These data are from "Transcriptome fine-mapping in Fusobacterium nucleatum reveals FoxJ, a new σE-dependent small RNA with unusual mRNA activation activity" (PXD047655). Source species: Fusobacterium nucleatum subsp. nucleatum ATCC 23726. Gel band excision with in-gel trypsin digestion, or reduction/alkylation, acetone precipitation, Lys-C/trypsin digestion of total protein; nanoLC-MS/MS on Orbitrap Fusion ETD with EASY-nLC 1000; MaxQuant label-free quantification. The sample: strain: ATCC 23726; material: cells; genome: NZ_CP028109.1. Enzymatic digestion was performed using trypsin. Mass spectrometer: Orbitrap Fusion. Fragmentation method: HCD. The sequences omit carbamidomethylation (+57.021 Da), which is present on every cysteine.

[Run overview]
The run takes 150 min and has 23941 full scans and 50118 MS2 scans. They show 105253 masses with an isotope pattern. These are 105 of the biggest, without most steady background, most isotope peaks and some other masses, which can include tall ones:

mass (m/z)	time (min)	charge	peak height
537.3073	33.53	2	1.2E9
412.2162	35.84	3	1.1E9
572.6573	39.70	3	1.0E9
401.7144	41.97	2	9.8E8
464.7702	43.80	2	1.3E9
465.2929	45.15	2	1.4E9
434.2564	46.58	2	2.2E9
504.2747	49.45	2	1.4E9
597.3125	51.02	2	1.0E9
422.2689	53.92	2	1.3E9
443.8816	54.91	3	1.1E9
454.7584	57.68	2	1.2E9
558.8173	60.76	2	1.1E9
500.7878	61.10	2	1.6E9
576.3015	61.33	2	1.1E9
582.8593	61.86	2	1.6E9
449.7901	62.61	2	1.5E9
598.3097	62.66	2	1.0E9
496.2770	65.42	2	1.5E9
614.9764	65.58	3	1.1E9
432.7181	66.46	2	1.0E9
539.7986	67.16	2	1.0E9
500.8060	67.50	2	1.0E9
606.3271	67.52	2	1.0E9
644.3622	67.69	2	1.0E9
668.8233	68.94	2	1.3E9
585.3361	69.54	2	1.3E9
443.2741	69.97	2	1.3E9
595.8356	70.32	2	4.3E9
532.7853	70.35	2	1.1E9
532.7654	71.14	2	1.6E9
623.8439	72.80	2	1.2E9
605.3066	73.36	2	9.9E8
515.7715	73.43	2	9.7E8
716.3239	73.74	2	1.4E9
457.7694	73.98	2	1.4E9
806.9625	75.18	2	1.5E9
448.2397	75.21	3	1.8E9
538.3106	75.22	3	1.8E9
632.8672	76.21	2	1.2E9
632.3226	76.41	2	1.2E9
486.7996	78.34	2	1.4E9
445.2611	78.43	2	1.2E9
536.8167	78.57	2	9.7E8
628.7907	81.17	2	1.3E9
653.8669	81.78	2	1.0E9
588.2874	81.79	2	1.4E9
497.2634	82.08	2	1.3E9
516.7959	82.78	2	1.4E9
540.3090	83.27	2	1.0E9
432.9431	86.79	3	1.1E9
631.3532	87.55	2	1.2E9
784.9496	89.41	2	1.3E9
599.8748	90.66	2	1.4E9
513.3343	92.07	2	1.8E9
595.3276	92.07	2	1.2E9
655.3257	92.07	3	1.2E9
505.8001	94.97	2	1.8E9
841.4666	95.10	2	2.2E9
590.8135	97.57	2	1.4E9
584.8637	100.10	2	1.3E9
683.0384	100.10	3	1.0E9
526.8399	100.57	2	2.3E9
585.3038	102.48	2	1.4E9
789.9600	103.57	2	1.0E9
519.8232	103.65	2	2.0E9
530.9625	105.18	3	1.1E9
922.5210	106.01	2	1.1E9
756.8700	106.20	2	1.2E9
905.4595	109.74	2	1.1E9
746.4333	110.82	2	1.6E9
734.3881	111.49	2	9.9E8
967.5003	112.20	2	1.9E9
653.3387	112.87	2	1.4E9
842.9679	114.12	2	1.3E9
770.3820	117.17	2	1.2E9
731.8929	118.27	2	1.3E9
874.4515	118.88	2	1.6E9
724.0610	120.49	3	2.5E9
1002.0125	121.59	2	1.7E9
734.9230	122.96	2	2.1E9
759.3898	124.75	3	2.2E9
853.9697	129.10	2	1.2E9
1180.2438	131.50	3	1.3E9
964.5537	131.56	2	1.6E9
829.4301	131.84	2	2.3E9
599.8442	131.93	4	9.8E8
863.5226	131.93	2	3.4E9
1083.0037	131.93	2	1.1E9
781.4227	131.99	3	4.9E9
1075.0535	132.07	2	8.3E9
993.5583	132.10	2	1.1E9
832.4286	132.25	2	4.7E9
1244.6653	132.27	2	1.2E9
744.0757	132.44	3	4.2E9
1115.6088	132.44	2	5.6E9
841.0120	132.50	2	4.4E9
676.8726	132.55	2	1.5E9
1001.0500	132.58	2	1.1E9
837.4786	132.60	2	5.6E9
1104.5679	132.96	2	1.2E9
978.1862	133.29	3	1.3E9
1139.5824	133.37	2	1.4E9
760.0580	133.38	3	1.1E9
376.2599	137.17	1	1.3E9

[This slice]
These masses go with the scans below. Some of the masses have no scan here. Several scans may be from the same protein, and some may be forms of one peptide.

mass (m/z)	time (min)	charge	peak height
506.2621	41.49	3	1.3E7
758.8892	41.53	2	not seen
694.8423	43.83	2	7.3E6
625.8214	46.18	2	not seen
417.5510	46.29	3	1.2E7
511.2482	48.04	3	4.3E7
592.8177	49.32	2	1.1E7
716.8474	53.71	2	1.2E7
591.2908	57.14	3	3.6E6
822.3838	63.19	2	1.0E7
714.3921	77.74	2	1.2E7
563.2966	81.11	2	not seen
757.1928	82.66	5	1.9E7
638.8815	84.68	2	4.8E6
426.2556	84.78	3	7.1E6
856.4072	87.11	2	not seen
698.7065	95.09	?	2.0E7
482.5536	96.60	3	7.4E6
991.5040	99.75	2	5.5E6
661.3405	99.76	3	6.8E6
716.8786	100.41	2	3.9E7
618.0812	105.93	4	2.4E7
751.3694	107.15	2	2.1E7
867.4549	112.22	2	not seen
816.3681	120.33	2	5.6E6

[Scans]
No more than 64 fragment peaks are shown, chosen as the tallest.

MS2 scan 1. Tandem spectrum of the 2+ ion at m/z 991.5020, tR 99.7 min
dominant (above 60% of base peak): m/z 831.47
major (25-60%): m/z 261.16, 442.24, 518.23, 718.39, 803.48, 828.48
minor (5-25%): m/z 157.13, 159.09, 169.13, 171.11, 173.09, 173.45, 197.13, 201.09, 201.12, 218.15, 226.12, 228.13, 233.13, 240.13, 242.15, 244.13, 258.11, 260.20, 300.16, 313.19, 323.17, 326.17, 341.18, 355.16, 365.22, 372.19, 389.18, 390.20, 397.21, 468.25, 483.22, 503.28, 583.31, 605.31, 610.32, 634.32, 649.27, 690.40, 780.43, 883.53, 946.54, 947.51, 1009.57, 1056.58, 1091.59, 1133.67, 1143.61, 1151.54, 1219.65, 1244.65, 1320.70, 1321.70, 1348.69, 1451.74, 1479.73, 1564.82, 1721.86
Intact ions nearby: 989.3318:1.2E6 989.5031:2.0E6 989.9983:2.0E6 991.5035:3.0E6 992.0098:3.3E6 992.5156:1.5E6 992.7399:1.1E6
Fragment matches: 261.16 y2 +NK, 390.20 y3 +E, 503.28 y4 +L, 634.32 y5 +M, 1151.54 y9, 442.24 b4, 605.31 b5 +Y, 718.39 b6 +L, 831.47 b7 +I, 1091.59 b9 +PY, 1219.65 b10 +Q, 610.32 b10 2+, 1348.69 b11 +E, 1479.73 b12 +M, 1721.86 b14 +LE, 244.13 y2-NH3, 372.19 y3-H2O, 690.40 a6, 803.48 a7, 1320.70 a11, 1451.74 a12, 389.18 int PYQ, 518.23 int PYQE, 649.27 int PYQEM, 1321.70 a11 isotope
Best candidate: VRADYLIPYQEMLENK
Chance of being right: 90%
Source protein: site-specific DNA-methyltransferase (adenine-specific) (HMPREF0397_1331, D5RDP6)

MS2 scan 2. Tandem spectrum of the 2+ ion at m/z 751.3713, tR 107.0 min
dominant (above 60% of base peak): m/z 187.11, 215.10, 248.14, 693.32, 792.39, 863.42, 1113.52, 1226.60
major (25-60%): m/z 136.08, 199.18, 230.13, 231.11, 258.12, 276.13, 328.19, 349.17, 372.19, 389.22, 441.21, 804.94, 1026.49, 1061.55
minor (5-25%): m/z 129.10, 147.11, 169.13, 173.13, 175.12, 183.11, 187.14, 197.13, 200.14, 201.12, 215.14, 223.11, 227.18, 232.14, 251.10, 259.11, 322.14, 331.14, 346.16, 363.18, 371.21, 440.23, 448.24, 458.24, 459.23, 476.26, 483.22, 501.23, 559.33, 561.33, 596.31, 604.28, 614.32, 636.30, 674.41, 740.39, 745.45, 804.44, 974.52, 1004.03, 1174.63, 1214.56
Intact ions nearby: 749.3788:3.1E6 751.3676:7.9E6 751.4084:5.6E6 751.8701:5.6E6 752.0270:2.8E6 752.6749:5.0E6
Fragment matches: 175.12 y1 +R, 232.14 y2 +G, 363.18 y3 +M, 476.26 y4 +I, 636.30 y5 +C, 693.32 y6 +G, 792.39 y7 +V, 863.42 y8 +A, 1113.52 y10 +SY, 1226.60 y11 +L, 276.13 b2 +QF, 389.22 b3 +L, 346.16 y3-NH3, 258.12 b2-H2O, 259.11 b2-NH3, 371.21 b3-H2O, 372.19 b3-NH3, 458.24 b4-H2O, 459.23 b4-NH3, 248.14 a2, 173.13 int LS-CO, 183.11 int LS-H2O, 201.12 int LS, 223.11 int SY-CO, 251.10 int SY, 322.14 int SYA, 331.14 int GCI, 136.08 Imm-Y
Best candidate: QFLSYAVGCIMGR
Chance of being right: 99%
Source protein: site-specific DNA-methyltransferase (adenine-specific) (HMPREF0397_1331, D5RDP6)

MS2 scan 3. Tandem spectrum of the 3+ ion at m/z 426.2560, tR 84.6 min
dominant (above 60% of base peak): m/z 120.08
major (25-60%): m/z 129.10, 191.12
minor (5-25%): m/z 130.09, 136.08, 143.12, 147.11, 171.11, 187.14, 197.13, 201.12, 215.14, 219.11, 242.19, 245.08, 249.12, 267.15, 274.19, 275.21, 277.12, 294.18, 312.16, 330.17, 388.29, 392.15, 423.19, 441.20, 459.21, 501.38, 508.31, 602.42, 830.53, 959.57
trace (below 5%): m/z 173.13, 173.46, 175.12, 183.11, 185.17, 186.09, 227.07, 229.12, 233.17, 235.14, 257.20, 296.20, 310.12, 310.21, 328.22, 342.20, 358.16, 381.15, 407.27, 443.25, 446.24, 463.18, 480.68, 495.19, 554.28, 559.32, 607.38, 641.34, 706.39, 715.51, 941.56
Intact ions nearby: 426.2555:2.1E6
Fragment matches: 147.11 y1 +K, 275.21 y2 +K, 388.29 y3 +L, 501.38 y4 +I, 602.42 y5 +T, 715.51 y6 +I, 830.53 y7 +D, 959.57 y8 +E, 171.11 b2 +VA, 129.10 y1-H2O, 130.09 y1-NH3, 257.20 y2-H2O, 941.56 y8-H2O, 143.12 a2, 310.21 int ITI-H2O, 312.16 int DIT-H2O, 328.22 int ITI, 330.17 int DIT, 358.16 int EDI, 392.15 int FED, 443.25 int DITI, 459.21 int EDIT, 463.18 int AFED, 120.08 Imm-F
Best candidate: VAFEDITILKK
Chance of being right: 99%
Source protein: site-specific DNA-methyltransferase (adenine-specific) (HMPREF0397_1331, D5RDP6)

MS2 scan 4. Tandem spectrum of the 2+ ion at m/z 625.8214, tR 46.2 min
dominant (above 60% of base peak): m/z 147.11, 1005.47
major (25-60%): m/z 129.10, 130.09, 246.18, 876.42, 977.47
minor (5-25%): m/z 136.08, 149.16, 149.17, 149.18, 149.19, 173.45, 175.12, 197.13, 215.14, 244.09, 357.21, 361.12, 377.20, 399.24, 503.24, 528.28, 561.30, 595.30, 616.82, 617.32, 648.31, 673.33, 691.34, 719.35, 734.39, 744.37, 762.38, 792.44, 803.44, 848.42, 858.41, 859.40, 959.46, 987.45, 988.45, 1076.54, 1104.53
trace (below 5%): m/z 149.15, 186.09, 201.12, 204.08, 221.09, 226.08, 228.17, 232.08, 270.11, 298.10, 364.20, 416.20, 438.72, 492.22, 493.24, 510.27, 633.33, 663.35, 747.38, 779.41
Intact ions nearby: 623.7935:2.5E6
Fragment matches: 147.11 y1 +K, 246.18 y2 +V, 561.30 y9 2+, 399.24 b3 +ELR, 528.28 b4 +E, 691.34 b5 +Y, 762.38 b6 +A, 876.42 b7 +N, 438.72 b7 2+, 1005.47 b8 +E, 503.24 b8 2+, 1104.53 b9 +V, 129.10 y1-H2O, 130.09 y1-NH3, 228.17 y2-H2O, 357.21 y3-H2O, 510.27 b4-H2O, 673.33 b5-H2O, 744.37 b6-H2O, 858.41 b7-H2O, 859.40 b7-NH3, 987.45 b8-H2O, 988.45 b8-NH3, 215.14 a2, 663.35 a5, 734.39 a6, 848.42 a7, 977.47 a8, 1076.54 a9, 616.82 p-H2O 2+, 186.09 int AN, 226.08 int NE-H2O, 244.09 int NE, 136.08 Imm-Y, 617.32 p-H2O 2+ isotope
Best candidate: ELREYANEVK
Chance of being right: 99%
Source protein: site-specific DNA-methyltransferase (adenine-specific) (HMPREF0397_1331, D5RDP6)

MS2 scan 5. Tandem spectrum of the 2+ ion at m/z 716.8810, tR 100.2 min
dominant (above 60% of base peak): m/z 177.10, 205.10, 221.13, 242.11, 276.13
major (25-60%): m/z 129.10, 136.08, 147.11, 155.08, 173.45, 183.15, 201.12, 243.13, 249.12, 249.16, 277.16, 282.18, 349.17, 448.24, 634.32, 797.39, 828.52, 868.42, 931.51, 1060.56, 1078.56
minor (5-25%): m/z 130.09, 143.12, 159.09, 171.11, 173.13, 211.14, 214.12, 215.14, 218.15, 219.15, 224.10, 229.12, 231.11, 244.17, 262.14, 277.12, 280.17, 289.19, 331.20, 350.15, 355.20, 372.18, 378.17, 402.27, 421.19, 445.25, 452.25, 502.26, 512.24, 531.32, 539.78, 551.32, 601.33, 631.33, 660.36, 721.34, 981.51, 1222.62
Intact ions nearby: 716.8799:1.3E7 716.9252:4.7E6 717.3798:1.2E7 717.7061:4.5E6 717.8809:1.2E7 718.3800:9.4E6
Fragment matches: 147.11 y1 +K, 262.14 y2 +D, 349.17 y3 +S, 448.24 y4 +V, 634.32 y5 +W, 797.39 y6 +Y, 868.42 y7 +A, 981.51 y8 +I, 1078.56 y9 +P, 539.78 y9 2+, 1222.62 y11 +GS, 211.14 b2 +IP, 355.20 b4 +GS, 452.25 b5 +P, 129.10 y1-H2O, 130.09 y1-NH3, 1060.56 y9-H2O, 183.15 a2, 224.10 int PGS-H2O, 242.11 int PGS, 282.18 int PIA, 421.19 int AYW, 445.25 int PIAY, 631.33 int PIAYW, 136.08 Imm-Y, 159.09 Imm-W
Best candidate: IPGSPIAYWVSDK
Chance of being right: 99%
Source protein: site-specific DNA-methyltransferase (adenine-specific) (HMPREF0397_1331, D5RDP6)
Likely also present: GFAVEGTLEEIAAK (2+), giving 205.10 b2, 218.15 y2, 276.13 b3, 289.19 y3, 402.27 y4, 531.32 y5, 660.36 y6, 931.51 y9

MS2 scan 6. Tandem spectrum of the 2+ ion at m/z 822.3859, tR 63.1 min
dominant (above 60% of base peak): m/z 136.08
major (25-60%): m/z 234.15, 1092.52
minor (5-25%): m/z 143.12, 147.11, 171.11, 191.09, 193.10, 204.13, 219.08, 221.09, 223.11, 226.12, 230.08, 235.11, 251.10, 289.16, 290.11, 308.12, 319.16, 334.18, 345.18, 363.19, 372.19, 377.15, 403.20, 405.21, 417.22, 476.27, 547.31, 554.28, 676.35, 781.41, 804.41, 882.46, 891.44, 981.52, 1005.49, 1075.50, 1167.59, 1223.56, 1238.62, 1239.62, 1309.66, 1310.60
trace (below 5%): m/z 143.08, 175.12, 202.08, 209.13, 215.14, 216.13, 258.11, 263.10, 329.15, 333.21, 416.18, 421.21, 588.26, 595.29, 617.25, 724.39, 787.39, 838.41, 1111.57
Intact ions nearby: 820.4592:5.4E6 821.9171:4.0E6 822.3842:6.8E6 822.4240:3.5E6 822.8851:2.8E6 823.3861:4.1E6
Fragment matches: 147.11 y1 +K, 234.15 y2 +S, 363.19 y3 +E, 476.27 y4 +L, 547.31 y5 +A, 676.35 y6 +E, 804.41 y7 +Q, 891.44 y8 +S, 1005.49 y9 +N, 1092.52 y10 +S, 1223.56 y11 +M, 1310.60 y12 +S, 171.11 b2 +IG, 334.18 b3 +Y, 421.21 b4 +S, 216.13 y2-H2O, 345.18 y3-H2O, 787.39 y7-NH3, 1075.50 y10-NH3, 403.20 b4-H2O, 143.12 a2, 191.09 int SM-CO, 193.10 int GY-CO, 202.08 int SN, 219.08 int SM, 221.09 int GY, 223.11 int YS-CO, 251.10 int YS, 258.11 int QE, 290.11 int GYS-H2O, 308.12 int GYS, 329.15 int QEA, 416.18 int SQEA, 136.08 Imm-Y
Best candidate: IGYSMSNSQEALESK
Chance of being right: 99%
Source protein: site-specific DNA-methyltransferase (adenine-specific) (HMPREF0397_1331, D5RDP6)

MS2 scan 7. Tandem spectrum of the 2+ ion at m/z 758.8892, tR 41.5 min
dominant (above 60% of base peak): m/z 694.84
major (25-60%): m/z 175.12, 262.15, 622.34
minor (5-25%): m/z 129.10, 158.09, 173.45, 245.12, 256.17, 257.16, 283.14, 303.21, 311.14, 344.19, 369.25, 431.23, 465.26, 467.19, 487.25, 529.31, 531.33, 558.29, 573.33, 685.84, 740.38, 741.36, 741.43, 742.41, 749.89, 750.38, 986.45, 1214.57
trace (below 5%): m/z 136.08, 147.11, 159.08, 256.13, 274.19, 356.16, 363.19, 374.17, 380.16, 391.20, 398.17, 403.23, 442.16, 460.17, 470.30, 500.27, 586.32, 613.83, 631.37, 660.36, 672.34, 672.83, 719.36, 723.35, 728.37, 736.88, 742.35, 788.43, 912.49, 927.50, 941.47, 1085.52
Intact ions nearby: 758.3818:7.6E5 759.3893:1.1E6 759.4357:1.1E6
Fragment matches: 147.11 y1 +K, 303.21 y2 +R, 531.33 y4 +VE, 660.36 y5 +E, 788.43 y6 +Q, 529.31 y8 2+ +IR, 622.34 y10 2+ +GE, 159.08 b2 +GT, 460.17 b5 +DGE, 986.45 b9, 1085.52 b10 +V, 1214.57 b11 +E, 685.84 b12 2+ +R, 129.10 y1-H2O, 927.50 y7-NH3, 613.83 y10-NH3 2+, 442.16 b5-H2O, 749.89 p-H2O 2+, 750.38 p-NH3 2+
Best candidate: GTDGEIRQEVERK
Chance of being right: 99%
Source protein: site-specific DNA-methyltransferase (adenine-specific) (HMPREF0397_1331, D5RDP6)

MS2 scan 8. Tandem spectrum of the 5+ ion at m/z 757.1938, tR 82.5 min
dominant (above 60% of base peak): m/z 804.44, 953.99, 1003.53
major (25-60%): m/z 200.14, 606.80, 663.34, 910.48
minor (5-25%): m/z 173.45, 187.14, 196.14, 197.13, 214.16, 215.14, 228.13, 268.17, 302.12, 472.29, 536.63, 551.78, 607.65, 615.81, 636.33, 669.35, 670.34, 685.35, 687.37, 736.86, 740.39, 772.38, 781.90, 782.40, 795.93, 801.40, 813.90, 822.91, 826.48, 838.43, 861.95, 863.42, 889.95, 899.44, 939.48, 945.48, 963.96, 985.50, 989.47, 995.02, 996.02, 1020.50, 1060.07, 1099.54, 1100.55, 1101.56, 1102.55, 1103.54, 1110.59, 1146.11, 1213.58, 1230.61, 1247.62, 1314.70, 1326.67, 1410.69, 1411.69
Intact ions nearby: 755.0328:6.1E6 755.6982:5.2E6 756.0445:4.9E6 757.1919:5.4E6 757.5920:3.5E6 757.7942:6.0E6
Fragment matches: none made
Best candidate: not identified
Part of the spectrum fits: NIIEGDTIYFNCPEKPVTR (3+), giving 228.13 b2, 472.29 y4, 826.48 y7, 1100.55 y9, 1247.62 y10, 1410.69 y11

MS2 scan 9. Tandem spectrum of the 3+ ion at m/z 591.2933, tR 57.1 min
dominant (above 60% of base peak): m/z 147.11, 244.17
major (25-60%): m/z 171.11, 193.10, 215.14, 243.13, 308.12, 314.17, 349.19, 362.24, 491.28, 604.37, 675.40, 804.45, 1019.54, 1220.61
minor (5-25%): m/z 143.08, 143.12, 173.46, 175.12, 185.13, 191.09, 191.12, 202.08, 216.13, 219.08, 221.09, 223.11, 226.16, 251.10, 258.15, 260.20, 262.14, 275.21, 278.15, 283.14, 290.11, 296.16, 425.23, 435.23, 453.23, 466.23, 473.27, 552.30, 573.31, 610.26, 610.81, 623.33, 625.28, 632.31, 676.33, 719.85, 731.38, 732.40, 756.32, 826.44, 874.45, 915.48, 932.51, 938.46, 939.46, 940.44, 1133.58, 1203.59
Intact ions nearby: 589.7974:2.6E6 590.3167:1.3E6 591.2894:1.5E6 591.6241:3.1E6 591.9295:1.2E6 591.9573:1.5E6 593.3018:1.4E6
Compared with scan 6, this peptide measures about 128.10 Da heavier. Shared peaks include that scan's b2 and y1. Moved by the same mass: scan 6's y2 to 362.24 (y3 here), y3 to 491.28 (y4 here), y4 to 604.37 (y5 here), y5 to 675.40 (y6 here), y6 to 804.45 (y7 here).
Fragment matches: 147.11 y1 +K, 275.21 y2 +K, 362.24 y3 +S, 491.28 y4 +E, 604.37 y5 +L, 675.40 y6 +A, 804.45 y7 +E, 932.51 y8 +Q, 1019.54 y9 +S, 1133.58 y10 +N, 1220.61 y11 +S, 610.81 y11 2+, 676.33 y12 2+ +M, 719.85 y13 2+ +S, 171.11 b2 +IG, 473.27 y4-H2O, 915.48 y8-NH3, 1203.59 y11-NH3, 143.12 a2, 290.11 int GYS-H2O, 296.16 int EAL-H2O, 308.12 int GYS, 314.17 int EAL
Best candidate: IGYSMSNSQEALESKK
Chance of being right: 90%
Source protein: site-specific DNA-methyltransferase (adenine-specific) (HMPREF0397_1331, D5RDP6)

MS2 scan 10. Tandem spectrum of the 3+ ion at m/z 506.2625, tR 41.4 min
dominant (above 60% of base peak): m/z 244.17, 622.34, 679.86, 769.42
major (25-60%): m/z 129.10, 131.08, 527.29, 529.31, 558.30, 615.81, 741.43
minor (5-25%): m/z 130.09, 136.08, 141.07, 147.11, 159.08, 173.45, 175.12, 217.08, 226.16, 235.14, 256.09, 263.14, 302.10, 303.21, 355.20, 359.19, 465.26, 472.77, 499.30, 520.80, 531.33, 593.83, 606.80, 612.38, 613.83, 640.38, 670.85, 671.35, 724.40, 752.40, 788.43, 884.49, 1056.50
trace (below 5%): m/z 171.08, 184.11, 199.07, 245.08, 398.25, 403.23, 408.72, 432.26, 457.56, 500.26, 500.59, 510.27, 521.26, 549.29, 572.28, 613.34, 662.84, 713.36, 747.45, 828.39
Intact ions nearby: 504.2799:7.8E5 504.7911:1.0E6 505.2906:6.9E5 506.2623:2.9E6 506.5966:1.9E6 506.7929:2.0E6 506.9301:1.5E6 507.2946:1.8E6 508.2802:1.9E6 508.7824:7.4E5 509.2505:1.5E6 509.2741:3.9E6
The same neutral mass as scan 7, at another charge and at about the same time. Shared peaks include that scan's b2, y1, y2, y4, y6, y8 2+ and y10 2+.
Fragment matches: 147.11 y1 +K, 303.21 y2 +R, 432.26 y3 +E, 531.33 y4 +V, 788.43 y6 +QE, 472.77 y7 2+ +R, 529.31 y8 2+ +I, 593.83 y9 2+ +E, 622.34 y10 2+ +G, 679.86 y11 2+ +D, 159.08 b2 +GT, 129.10 y1-H2O, 130.09 y1-NH3, 520.80 y8-NH3 2+, 613.34 y10-H2O 2+, 613.83 y10-NH3 2+, 670.85 y11-H2O 2+, 671.35 y11-NH3 2+, 141.07 b2-H2O, 256.09 b3-H2O, 131.08 a2, 500.26 p-H2O 3+, 302.10 int DGE, 500.59 p-H2O 3+ isotope
Best candidate: GTDGEIRQEVERK
Chance of being right: 99%
Source protein: site-specific DNA-methyltransferase (adenine-specific) (HMPREF0397_1331, D5RDP6)
Likely also present: RLQELEPK (2+), giving 244.17 y2, 398.25 b3, 527.29 b4, 640.38 b5, 769.42 b6

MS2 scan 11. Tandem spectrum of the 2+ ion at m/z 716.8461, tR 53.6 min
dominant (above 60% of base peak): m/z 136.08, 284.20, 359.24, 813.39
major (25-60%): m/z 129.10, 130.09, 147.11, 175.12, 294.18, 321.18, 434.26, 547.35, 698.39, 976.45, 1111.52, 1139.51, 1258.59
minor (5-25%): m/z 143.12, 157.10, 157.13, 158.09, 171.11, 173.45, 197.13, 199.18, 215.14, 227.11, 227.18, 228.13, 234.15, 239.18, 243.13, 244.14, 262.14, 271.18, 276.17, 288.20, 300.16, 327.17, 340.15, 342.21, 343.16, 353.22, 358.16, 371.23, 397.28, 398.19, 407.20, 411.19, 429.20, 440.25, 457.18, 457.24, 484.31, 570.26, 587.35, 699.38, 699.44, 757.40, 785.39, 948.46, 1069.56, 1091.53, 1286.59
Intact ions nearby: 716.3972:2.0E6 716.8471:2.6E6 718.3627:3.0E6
Fragment matches: 147.11 y1 +K, 294.18 y2 +F, 457.24 y3 +Y, 244.14 b2 +SR, 813.39 b7, 407.20 b7 2+, 976.45 b8 +Y, 1139.51 b9 +Y, 570.26 b9 2+, 1286.59 b10 +F, 129.10 y1-H2O, 130.09 y1-NH3, 276.17 y2-H2O, 227.11 b2-NH3, 398.19 b7-H2O 2+, 785.39 a7, 948.46 a8, 1111.52 a9, 1258.59 a10, 136.08 Imm-Y
Best candidate: SRPQNTEYYFK
Chance of being right: 99%
Source protein: site-specific DNA-methyltransferase (adenine-specific) (HMPREF0397_1331, D5RDP6)

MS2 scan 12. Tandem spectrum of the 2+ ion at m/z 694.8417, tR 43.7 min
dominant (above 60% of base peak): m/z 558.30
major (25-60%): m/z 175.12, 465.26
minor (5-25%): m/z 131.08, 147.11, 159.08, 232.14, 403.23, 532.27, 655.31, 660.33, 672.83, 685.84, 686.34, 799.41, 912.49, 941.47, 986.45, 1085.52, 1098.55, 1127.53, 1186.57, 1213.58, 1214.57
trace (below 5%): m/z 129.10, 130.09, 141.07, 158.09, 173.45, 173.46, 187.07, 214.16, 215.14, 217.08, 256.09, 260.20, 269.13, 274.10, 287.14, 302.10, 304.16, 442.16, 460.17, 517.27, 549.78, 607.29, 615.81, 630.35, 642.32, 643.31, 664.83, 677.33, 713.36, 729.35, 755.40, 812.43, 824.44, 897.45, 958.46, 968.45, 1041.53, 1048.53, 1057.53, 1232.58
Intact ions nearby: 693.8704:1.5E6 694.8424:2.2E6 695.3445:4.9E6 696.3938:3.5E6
Relative to scan 7, the neutral mass is about 128.10 Da lighter. Shared peaks include that scan's b2, b5, b9, b10 and b11. Shifted by that mass, divided by the ion's charge: that scan's y2 to 175.12 (y1 here), y4 to 403.23 (y3 here), y5 to 532.27 (y4 here), y6 to 660.33 (y5 here), y8 2+ to 465.26 (y7 2+ here).
Fragment matches: 175.12 y1 +R, 304.16 y2 +E, 403.23 y3 +V, 532.27 y4 +E, 660.33 y5 +Q, 465.26 y7 2+ +IR, 558.30 y9 2+ +GE, 615.81 y10 2+ +D, 159.08 b2 +GT, 274.10 b3 +D, 460.17 b5 +GE, 729.35 b7 +IR, 986.45 b9 +QE, 1085.52 b10 +V, 1214.57 b11 +E, 158.09 y1-NH3, 287.14 y2-NH3, 642.32 y5-H2O, 643.31 y5-NH3, 799.41 y6-NH3, 912.49 y7-NH3, 1041.53 y8-NH3, 1098.55 y9-NH3, 549.78 y9-NH3 2+, 1213.58 y10-NH3, 607.29 y10-NH3 2+, 141.07 b2-H2O, 256.09 b3-H2O, 442.16 b5-H2O, 968.45 b9-H2O, 131.08 a2, 958.46 a9, 1057.53 a10, 1186.57 a11, 685.84 p-H2O 2+, 686.34 p-NH3 2+, 187.07 int GE, 217.08 int TD, 302.10 int DGE
Best candidate: GTDGEIRQEVER
Chance of being right: 99%
Source protein: site-specific DNA-methyltransferase (adenine-specific) (HMPREF0397_1331, D5RDP6)

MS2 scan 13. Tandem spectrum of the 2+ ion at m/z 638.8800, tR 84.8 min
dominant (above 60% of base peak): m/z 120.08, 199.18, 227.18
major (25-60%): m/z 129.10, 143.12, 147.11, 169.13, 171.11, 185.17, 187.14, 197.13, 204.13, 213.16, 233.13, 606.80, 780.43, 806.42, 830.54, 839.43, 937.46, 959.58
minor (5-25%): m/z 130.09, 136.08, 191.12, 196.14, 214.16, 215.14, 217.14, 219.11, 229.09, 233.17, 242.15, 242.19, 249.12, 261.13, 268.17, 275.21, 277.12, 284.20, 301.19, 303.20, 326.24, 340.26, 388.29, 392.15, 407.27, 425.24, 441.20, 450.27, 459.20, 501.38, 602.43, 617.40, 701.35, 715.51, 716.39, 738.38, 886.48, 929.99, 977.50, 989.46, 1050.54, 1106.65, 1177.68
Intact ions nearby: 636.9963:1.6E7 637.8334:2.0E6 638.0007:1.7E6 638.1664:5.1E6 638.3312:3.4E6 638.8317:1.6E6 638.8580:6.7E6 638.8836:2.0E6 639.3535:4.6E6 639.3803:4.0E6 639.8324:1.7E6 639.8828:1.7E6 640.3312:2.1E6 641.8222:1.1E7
Same neutral mass as scan 3, at another charge and at about the same time. Shared peaks include that scan's y1, y2, y3, y4, y5, y6, y7 and y8.
Fragment matches: 147.11 y1 +K, 275.21 y2 +K, 388.29 y3 +L, 501.38 y4 +I, 602.43 y5 +T, 715.51 y6 +I, 830.54 y7 +D, 959.58 y8 +E, 1106.65 y9 +F, 1177.68 y10 +A, 171.11 b2 +VA, 129.10 y1-H2O, 130.09 y1-NH3, 143.12 a2, 392.15 int FED, 120.08 Imm-F
Best candidate: VAFEDITILKK
Chance of being right: 99%
Source protein: site-specific DNA-methyltransferase (adenine-specific) (HMPREF0397_1331, D5RDP6)
Likely also present: ILIMGGNQFVGK (2+), giving 204.13 y2, 227.18 b2, 303.20 y3, 340.26 b3, 450.27 y4, 806.42 y8, 937.46 y9, 1050.54 y10

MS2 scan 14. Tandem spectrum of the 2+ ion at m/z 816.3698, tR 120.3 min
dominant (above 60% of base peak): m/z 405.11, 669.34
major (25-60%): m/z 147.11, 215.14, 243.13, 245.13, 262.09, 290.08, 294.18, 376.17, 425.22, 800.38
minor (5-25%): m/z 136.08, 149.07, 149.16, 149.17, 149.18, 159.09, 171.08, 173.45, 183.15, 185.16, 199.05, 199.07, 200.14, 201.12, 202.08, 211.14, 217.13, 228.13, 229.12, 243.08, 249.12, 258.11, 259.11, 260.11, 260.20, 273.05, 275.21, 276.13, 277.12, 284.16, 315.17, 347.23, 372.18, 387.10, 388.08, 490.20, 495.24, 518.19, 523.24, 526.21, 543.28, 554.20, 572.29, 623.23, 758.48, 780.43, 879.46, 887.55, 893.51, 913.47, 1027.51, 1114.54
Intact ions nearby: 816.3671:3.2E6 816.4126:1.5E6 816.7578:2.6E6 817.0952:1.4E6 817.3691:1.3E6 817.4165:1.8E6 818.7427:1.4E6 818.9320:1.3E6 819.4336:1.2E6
Fragment matches: 147.11 y1 +K, 294.18 y2 +F, 425.22 y3 +M, 572.29 y4 +F, 669.34 y5 +P, 800.38 y6 +M, 913.47 y7 +I, 1027.51 y8 +N, 1114.54 y9 +S, 290.08 b2 +CE, 405.11 b3 +D, 518.19 b4 +L, 387.10 b3-H2O, 262.09 a2, 490.20 a4, 200.14 int NI-CO, 201.12 int LS, 202.08 int SN, 217.13 int PF-CO, 228.13 int NI, 229.12 int DL, 245.13 int PF, 315.17 int LSN, 376.17 int MPF, 523.24 int PFMF
Best candidate: CEDLSNIMPFMFK
Chance of being right: 99%
Source protein: site-specific DNA-methyltransferase (adenine-specific) (HMPREF0397_1331, D5RDP6)

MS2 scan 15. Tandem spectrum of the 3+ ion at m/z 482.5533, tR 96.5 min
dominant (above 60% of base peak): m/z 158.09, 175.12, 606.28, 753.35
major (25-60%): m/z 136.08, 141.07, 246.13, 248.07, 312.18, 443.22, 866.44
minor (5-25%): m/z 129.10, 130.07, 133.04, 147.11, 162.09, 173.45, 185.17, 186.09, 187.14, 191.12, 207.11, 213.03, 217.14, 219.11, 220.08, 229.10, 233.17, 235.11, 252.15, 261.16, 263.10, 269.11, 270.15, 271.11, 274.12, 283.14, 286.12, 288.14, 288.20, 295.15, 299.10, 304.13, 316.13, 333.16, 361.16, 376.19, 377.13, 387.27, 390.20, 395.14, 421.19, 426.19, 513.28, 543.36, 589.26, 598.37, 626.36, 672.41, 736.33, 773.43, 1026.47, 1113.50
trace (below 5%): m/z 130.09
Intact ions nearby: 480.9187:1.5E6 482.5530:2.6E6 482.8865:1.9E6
Fragment matches: 175.12 y1 +R, 312.18 y2 +H, 443.22 y3 +M, 606.28 y4 +Y, 753.35 y5 +F, 866.44 y6 +L, 1026.47 y7 +C, 1113.50 y8 +S, 186.09 b2 +NA, 333.16 b3 +F, 295.15 y2-NH3, 426.19 y3-NH3, 589.26 y4-NH3, 736.33 y5-NH3, 316.13 b3-NH3, 158.09 a2, 191.12 int AF-CO, 207.11 int FS-CO, 219.11 int AF, 220.08 int SC-CO, 233.17 int LF-CO, 235.11 int FS, 246.13 int CL-CO, 248.07 int SC, 261.16 int LF, 269.11 int MH, 274.12 int CL, 361.16 int SCL, 377.13 int FSC-H2O, 395.14 int FSC, 421.19 int CLF, 133.04 Imm-C(cam), 136.08 Imm-Y
Best candidate: NAFSCLFYMHR
Chance of being right: 99%
Source protein: site-specific DNA-methyltransferase (adenine-specific) (HMPREF0397_1331, D5RDP6)

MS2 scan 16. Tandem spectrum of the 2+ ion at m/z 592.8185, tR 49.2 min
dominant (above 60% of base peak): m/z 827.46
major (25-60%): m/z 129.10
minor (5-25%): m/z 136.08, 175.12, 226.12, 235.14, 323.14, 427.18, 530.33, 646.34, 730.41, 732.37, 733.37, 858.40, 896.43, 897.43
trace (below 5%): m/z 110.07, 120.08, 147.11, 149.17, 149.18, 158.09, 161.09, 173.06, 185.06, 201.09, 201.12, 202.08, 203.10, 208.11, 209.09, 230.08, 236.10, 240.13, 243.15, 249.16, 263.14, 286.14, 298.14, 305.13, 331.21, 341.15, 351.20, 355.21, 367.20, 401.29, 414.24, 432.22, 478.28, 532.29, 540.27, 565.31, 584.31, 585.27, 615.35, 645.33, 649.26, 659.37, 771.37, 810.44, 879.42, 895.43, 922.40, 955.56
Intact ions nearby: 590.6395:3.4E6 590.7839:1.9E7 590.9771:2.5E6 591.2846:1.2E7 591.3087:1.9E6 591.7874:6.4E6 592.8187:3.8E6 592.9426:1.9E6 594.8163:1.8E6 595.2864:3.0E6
Fragment matches: 175.12 y1 +R, 401.29 y3 +II, 530.33 y4 +E, 659.37 y5 +E, 730.41 y6 +A, 827.46 y7 +P, 414.24 y7 2+, 955.56 y8 +K, 478.28 y8 2+, 230.08 b2 +DN, 897.43 b8, 158.09 y1-NH3, 810.44 y7-NH3, 341.15 b3-NH3, 879.42 b8-H2O, 202.08 a2, 584.31 p-NH3 2+, 201.09 int AE, 243.15 int NK, 298.14 int PAE, 427.18 int PAEE, 540.27 int PAEEI
Best candidate: DNKPAEEIIR
Chance of being right: 99%
Source protein: site-specific DNA-methyltransferase (adenine-specific) (HMPREF0397_1331, D5RDP6)

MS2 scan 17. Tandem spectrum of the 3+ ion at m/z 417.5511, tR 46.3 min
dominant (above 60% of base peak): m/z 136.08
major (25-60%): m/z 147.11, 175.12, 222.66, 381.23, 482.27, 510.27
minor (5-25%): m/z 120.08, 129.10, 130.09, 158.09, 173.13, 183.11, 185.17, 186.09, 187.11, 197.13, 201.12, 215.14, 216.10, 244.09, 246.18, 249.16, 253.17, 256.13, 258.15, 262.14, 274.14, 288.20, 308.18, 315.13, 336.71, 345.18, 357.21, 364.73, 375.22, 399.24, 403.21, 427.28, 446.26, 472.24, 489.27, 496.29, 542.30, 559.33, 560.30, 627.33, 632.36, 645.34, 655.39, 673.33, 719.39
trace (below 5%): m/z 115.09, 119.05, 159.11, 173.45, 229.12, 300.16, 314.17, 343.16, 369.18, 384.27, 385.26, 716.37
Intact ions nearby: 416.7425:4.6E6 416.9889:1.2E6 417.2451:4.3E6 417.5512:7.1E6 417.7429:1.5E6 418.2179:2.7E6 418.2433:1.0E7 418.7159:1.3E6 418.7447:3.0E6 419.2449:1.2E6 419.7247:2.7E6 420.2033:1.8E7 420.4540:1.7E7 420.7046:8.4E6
Same neutral mass as scan 4, at another charge and at about the same time. Shared peaks include that scan's b3, y1 and y2.
Fragment matches: 147.11 y1 +K, 246.18 y2 +V, 375.22 y3 +E, 489.27 y4 +N, 560.30 y5 +A, 399.24 b3 +ELR, 129.10 y1-H2O, 130.09 y1-NH3, 357.21 y3-H2O, 472.24 y4-NH3, 381.23 b3-H2O, 510.27 b4-H2O, 256.13 b4-NH3 2+, 673.33 b5-H2O, 215.14 a2, 315.13 int ANE, 343.16 int NEV, 136.08 Imm-Y
Best candidate: ELREYANEVK
Chance of being right: 99%
Source protein: site-specific DNA-methyltransferase (adenine-specific) (HMPREF0397_1331, D5RDP6)

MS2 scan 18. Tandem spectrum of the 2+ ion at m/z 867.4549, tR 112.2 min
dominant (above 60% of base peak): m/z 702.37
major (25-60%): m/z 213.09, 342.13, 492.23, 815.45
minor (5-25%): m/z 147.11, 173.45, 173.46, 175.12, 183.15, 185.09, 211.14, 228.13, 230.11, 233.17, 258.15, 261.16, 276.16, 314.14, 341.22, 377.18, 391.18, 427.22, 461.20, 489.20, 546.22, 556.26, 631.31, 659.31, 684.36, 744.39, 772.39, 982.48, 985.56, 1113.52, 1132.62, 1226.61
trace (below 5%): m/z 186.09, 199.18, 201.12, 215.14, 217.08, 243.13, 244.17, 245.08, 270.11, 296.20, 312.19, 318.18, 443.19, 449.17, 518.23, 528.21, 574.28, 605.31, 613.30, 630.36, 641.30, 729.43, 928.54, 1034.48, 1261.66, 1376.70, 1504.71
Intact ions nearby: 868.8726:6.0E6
Fragment matches: 147.11 y1 +K, 276.16 y2 +E, 391.18 y3 +D, 492.23 y4 +T, 605.31 y5 +I, 702.37 y6 +P, 815.45 y7 +I, 928.54 y8 +I, 985.56 y9 +G, 1132.62 y10 +F, 1261.66 y11 +E, 1376.70 y12 +D, 261.16 b2 +FL, 258.15 y2-H2O, 684.36 y6-H2O, 233.17 a2, 183.15 int LP-CO, 185.09 int PD-CO, 211.14 int LP, 213.09 int PD, 215.14 int IT, 217.08 int TD, 245.08 int DE, 312.19 int PIT, 318.18 int FGI, 342.13 int PDE, 427.22 int PITD, 449.17 int DEFG, 489.20 int PDEF, 546.22 int PDEFG, 556.26 int PITDE, 659.31 int PDEFGI
Best candidate: FLPDEFGIIPITDEK
Chance of being right: 99%
Source protein: site-specific DNA-methyltransferase (adenine-specific) (HMPREF0397_1331, D5RDP6)

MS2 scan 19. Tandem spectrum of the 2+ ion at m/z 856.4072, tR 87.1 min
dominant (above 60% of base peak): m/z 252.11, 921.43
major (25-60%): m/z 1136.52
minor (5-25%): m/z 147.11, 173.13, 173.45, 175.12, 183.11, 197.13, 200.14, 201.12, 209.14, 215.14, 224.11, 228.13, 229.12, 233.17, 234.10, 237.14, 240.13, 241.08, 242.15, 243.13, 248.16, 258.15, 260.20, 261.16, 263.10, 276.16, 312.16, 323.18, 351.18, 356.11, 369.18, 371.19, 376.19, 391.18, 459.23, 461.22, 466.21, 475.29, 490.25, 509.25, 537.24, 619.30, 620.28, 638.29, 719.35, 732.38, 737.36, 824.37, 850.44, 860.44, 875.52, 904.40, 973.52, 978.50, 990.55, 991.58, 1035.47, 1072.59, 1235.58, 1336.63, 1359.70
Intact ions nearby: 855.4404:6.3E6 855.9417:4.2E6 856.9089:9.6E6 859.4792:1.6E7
Fragment matches: 175.12 y1 +R, 824.37 y7, 921.43 y8 +P, 461.22 y8 2+, 1035.47 y9 +N, 1136.52 y10 +T, 1235.58 y11 +V, 263.10 b2 +FD, 376.19 b3 +I, 1336.63 b12, 904.40 y8-NH3, 459.23 b4-H2O
Best candidate: FDITVTNPPYMGNSR
Chance of being right: 99%
Source protein: site-specific DNA-methyltransferase (adenine-specific) (HMPREF0397_1331, D5RDP6)
Likely also present: GGHVDATVLGALEVDEK (2+), giving 147.11 y1, 252.11 b3, 276.16 y2, 351.18 b4, 391.18 y3, 466.21 b5, 490.25 y4, 537.24 b6, 619.30 y5, 638.29 b7, 732.38 y6, 737.36 b8, 850.44 b9, 860.44 y8, 973.52 y9, 978.50 b11, 1072.59 y10, 1359.70 y13

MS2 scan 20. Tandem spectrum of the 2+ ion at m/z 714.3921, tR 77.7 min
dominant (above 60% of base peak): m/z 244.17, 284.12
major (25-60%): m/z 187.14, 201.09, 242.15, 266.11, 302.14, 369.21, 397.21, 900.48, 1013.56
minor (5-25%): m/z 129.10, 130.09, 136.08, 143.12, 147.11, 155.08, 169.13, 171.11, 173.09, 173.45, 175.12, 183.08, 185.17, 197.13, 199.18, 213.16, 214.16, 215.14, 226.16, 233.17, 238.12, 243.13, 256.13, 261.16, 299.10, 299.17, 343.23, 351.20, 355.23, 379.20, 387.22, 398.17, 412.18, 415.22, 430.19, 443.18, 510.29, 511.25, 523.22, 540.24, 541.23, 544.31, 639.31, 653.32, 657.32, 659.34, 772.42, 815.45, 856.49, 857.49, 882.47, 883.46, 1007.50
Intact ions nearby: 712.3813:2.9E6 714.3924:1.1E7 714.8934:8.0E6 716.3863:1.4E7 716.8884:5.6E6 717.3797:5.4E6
Fragment matches: 147.11 y1 +K, 244.17 y2 +P, 343.23 y3 +V, 544.31 y5 +NS, 659.34 y6 +D, 772.42 y7 +I, 900.48 y8 +Q, 1013.56 y9 +I, 201.09 b2 +EA, 302.14 b3 +T, 415.22 b4 +I, 129.10 y1-H2O, 130.09 y1-NH3, 226.16 y2-H2O, 882.47 y8-H2O, 883.46 y8-NH3, 183.08 b2-H2O, 284.12 b3-H2O, 397.21 b4-H2O, 510.29 b5-H2O, 173.09 a2, 387.22 a4, 169.13 int VP-CO, 187.14 int TI-CO, 197.13 int VP, 214.16 int IQ-CO, 215.14 int TI, 242.15 int IQ, 355.23 int IIQ, 430.19 int IDNS
Best candidate: EATIIQIDNSVPK
Chance of being right: 99%
Source protein: site-specific DNA-methyltransferase (adenine-specific) (HMPREF0397_1331, D5RDP6)

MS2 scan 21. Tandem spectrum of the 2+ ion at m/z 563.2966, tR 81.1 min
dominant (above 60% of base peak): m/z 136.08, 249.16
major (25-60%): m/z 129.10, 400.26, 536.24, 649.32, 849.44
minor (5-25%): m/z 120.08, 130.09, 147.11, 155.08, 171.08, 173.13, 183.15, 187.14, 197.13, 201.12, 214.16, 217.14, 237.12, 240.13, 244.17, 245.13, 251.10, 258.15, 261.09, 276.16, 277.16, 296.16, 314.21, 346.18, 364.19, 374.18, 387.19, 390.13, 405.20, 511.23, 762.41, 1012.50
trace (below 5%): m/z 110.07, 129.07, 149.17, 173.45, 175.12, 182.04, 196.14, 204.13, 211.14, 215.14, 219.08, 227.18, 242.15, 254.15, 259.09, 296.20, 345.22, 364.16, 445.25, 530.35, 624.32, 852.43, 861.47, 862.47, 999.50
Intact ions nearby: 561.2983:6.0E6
Fragment matches: 147.11 y1 +K, 276.16 y2 +E, 405.20 y3 +E, 536.24 y4 +M, 649.32 y5 +L, 762.41 y6 +I, 849.44 y7 +S, 1012.50 y8 +Y, 277.16 b2 +LY, 364.19 b3 +S, 129.10 y1-H2O, 130.09 y1-NH3, 258.15 y2-H2O, 387.19 y3-H2O, 346.18 b3-H2O, 249.16 a2, 173.13 int SI-CO, 201.12 int SI, 217.14 int LM-CO, 227.18 int IL, 245.13 int LM, 251.10 int YS, 259.09 int EE, 261.09 int ME, 296.20 int SIL-H2O, 314.21 int SIL, 374.18 int LME, 390.13 int MEE, 445.25 int SILM, 136.08 Imm-Y
Best candidate: LYSILMEEK
Chance of being right: 99%
Source protein: site-specific DNA-methyltransferase (adenine-specific) (HMPREF0397_1331, D5RDP6)

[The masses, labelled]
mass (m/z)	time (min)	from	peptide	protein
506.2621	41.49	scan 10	GTDGEIRQEVERK	site-specific DNA-methyltransferase (adenine-specific) (D5RDP6)
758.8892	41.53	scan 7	GTDGEIRQEVERK	site-specific DNA-methyltransferase (adenine-specific) (D5RDP6)
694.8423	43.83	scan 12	GTDGEIRQEVER	site-specific DNA-methyltransferase (adenine-specific) (D5RDP6)
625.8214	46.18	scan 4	ELREYANEVK	site-specific DNA-methyltransferase (adenine-specific) (D5RDP6)
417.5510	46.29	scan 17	ELREYANEVK	site-specific DNA-methyltransferase (adenine-specific) (D5RDP6)
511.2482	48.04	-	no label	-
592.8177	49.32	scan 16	DNKPAEEIIR	site-specific DNA-methyltransferase (adenine-specific) (D5RDP6)
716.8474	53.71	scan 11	SRPQNTEYYFK	site-specific DNA-methyltransferase (adenine-specific) (D5RDP6)
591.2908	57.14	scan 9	IGYSMSNSQEALESKK	site-specific DNA-methyltransferase (adenine-specific) (D5RDP6)
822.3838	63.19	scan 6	IGYSMSNSQEALESK	site-specific DNA-methyltransferase (adenine-specific) (D5RDP6)
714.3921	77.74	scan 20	EATIIQIDNSVPK	site-specific DNA-methyltransferase (adenine-specific) (D5RDP6)
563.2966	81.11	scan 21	LYSILMEEK	site-specific DNA-methyltransferase (adenine-specific) (D5RDP6)
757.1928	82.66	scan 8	no label	-
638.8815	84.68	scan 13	VAFEDITILKK	site-specific DNA-methyltransferase (adenine-specific) (D5RDP6)
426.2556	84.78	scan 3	VAFEDITILKK	site-specific DNA-methyltransferase (adenine-specific) (D5RDP6)
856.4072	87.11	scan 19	FDITVTNPPYMGNSR	site-specific DNA-methyltransferase (adenine-specific) (D5RDP6)
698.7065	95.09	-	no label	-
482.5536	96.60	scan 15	NAFSCLFYMHR	site-specific DNA-methyltransferase (adenine-specific) (D5RDP6)
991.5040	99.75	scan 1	VRADYLIPYQEMLENK	site-specific DNA-methyltransferase (adenine-specific) (D5RDP6)
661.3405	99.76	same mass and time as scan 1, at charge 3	VRADYLIPYQEMLENK	site-specific DNA-methyltransferase (adenine-specific) (D5RDP6)
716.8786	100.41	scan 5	IPGSPIAYWVSDK	site-specific DNA-methyltransferase (adenine-specific) (D5RDP6)
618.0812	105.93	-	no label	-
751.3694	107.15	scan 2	QFLSYAVGCIMGR	site-specific DNA-methyltransferase (adenine-specific) (D5RDP6)
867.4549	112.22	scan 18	FLPDEFGIIPITDEK	site-specific DNA-methyltransferase (adenine-specific) (D5RDP6)
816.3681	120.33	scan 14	CEDLSNIMPFMFK	site-specific DNA-methyltransferase (adenine-specific) (D5RDP6)

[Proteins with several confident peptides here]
- Scans 1, 2, 3, 4, 5, 6, 7, 9, 10, 11, 12, 13, 14, 15, 16, 17, 18, 19, 20 and 21: 17 peptides of site-specific DNA-methyltransferase (adenine-specific) (HMPREF0397_1331, D5RDP6). These scans cover residues 148-169, 483-497, 635-647, 688-703, 746-756, 915-938, 965-977, 1005-1032, 1070-1079, 1109-1119, 1128-1143 and 1177-1186 of its 1215 residues.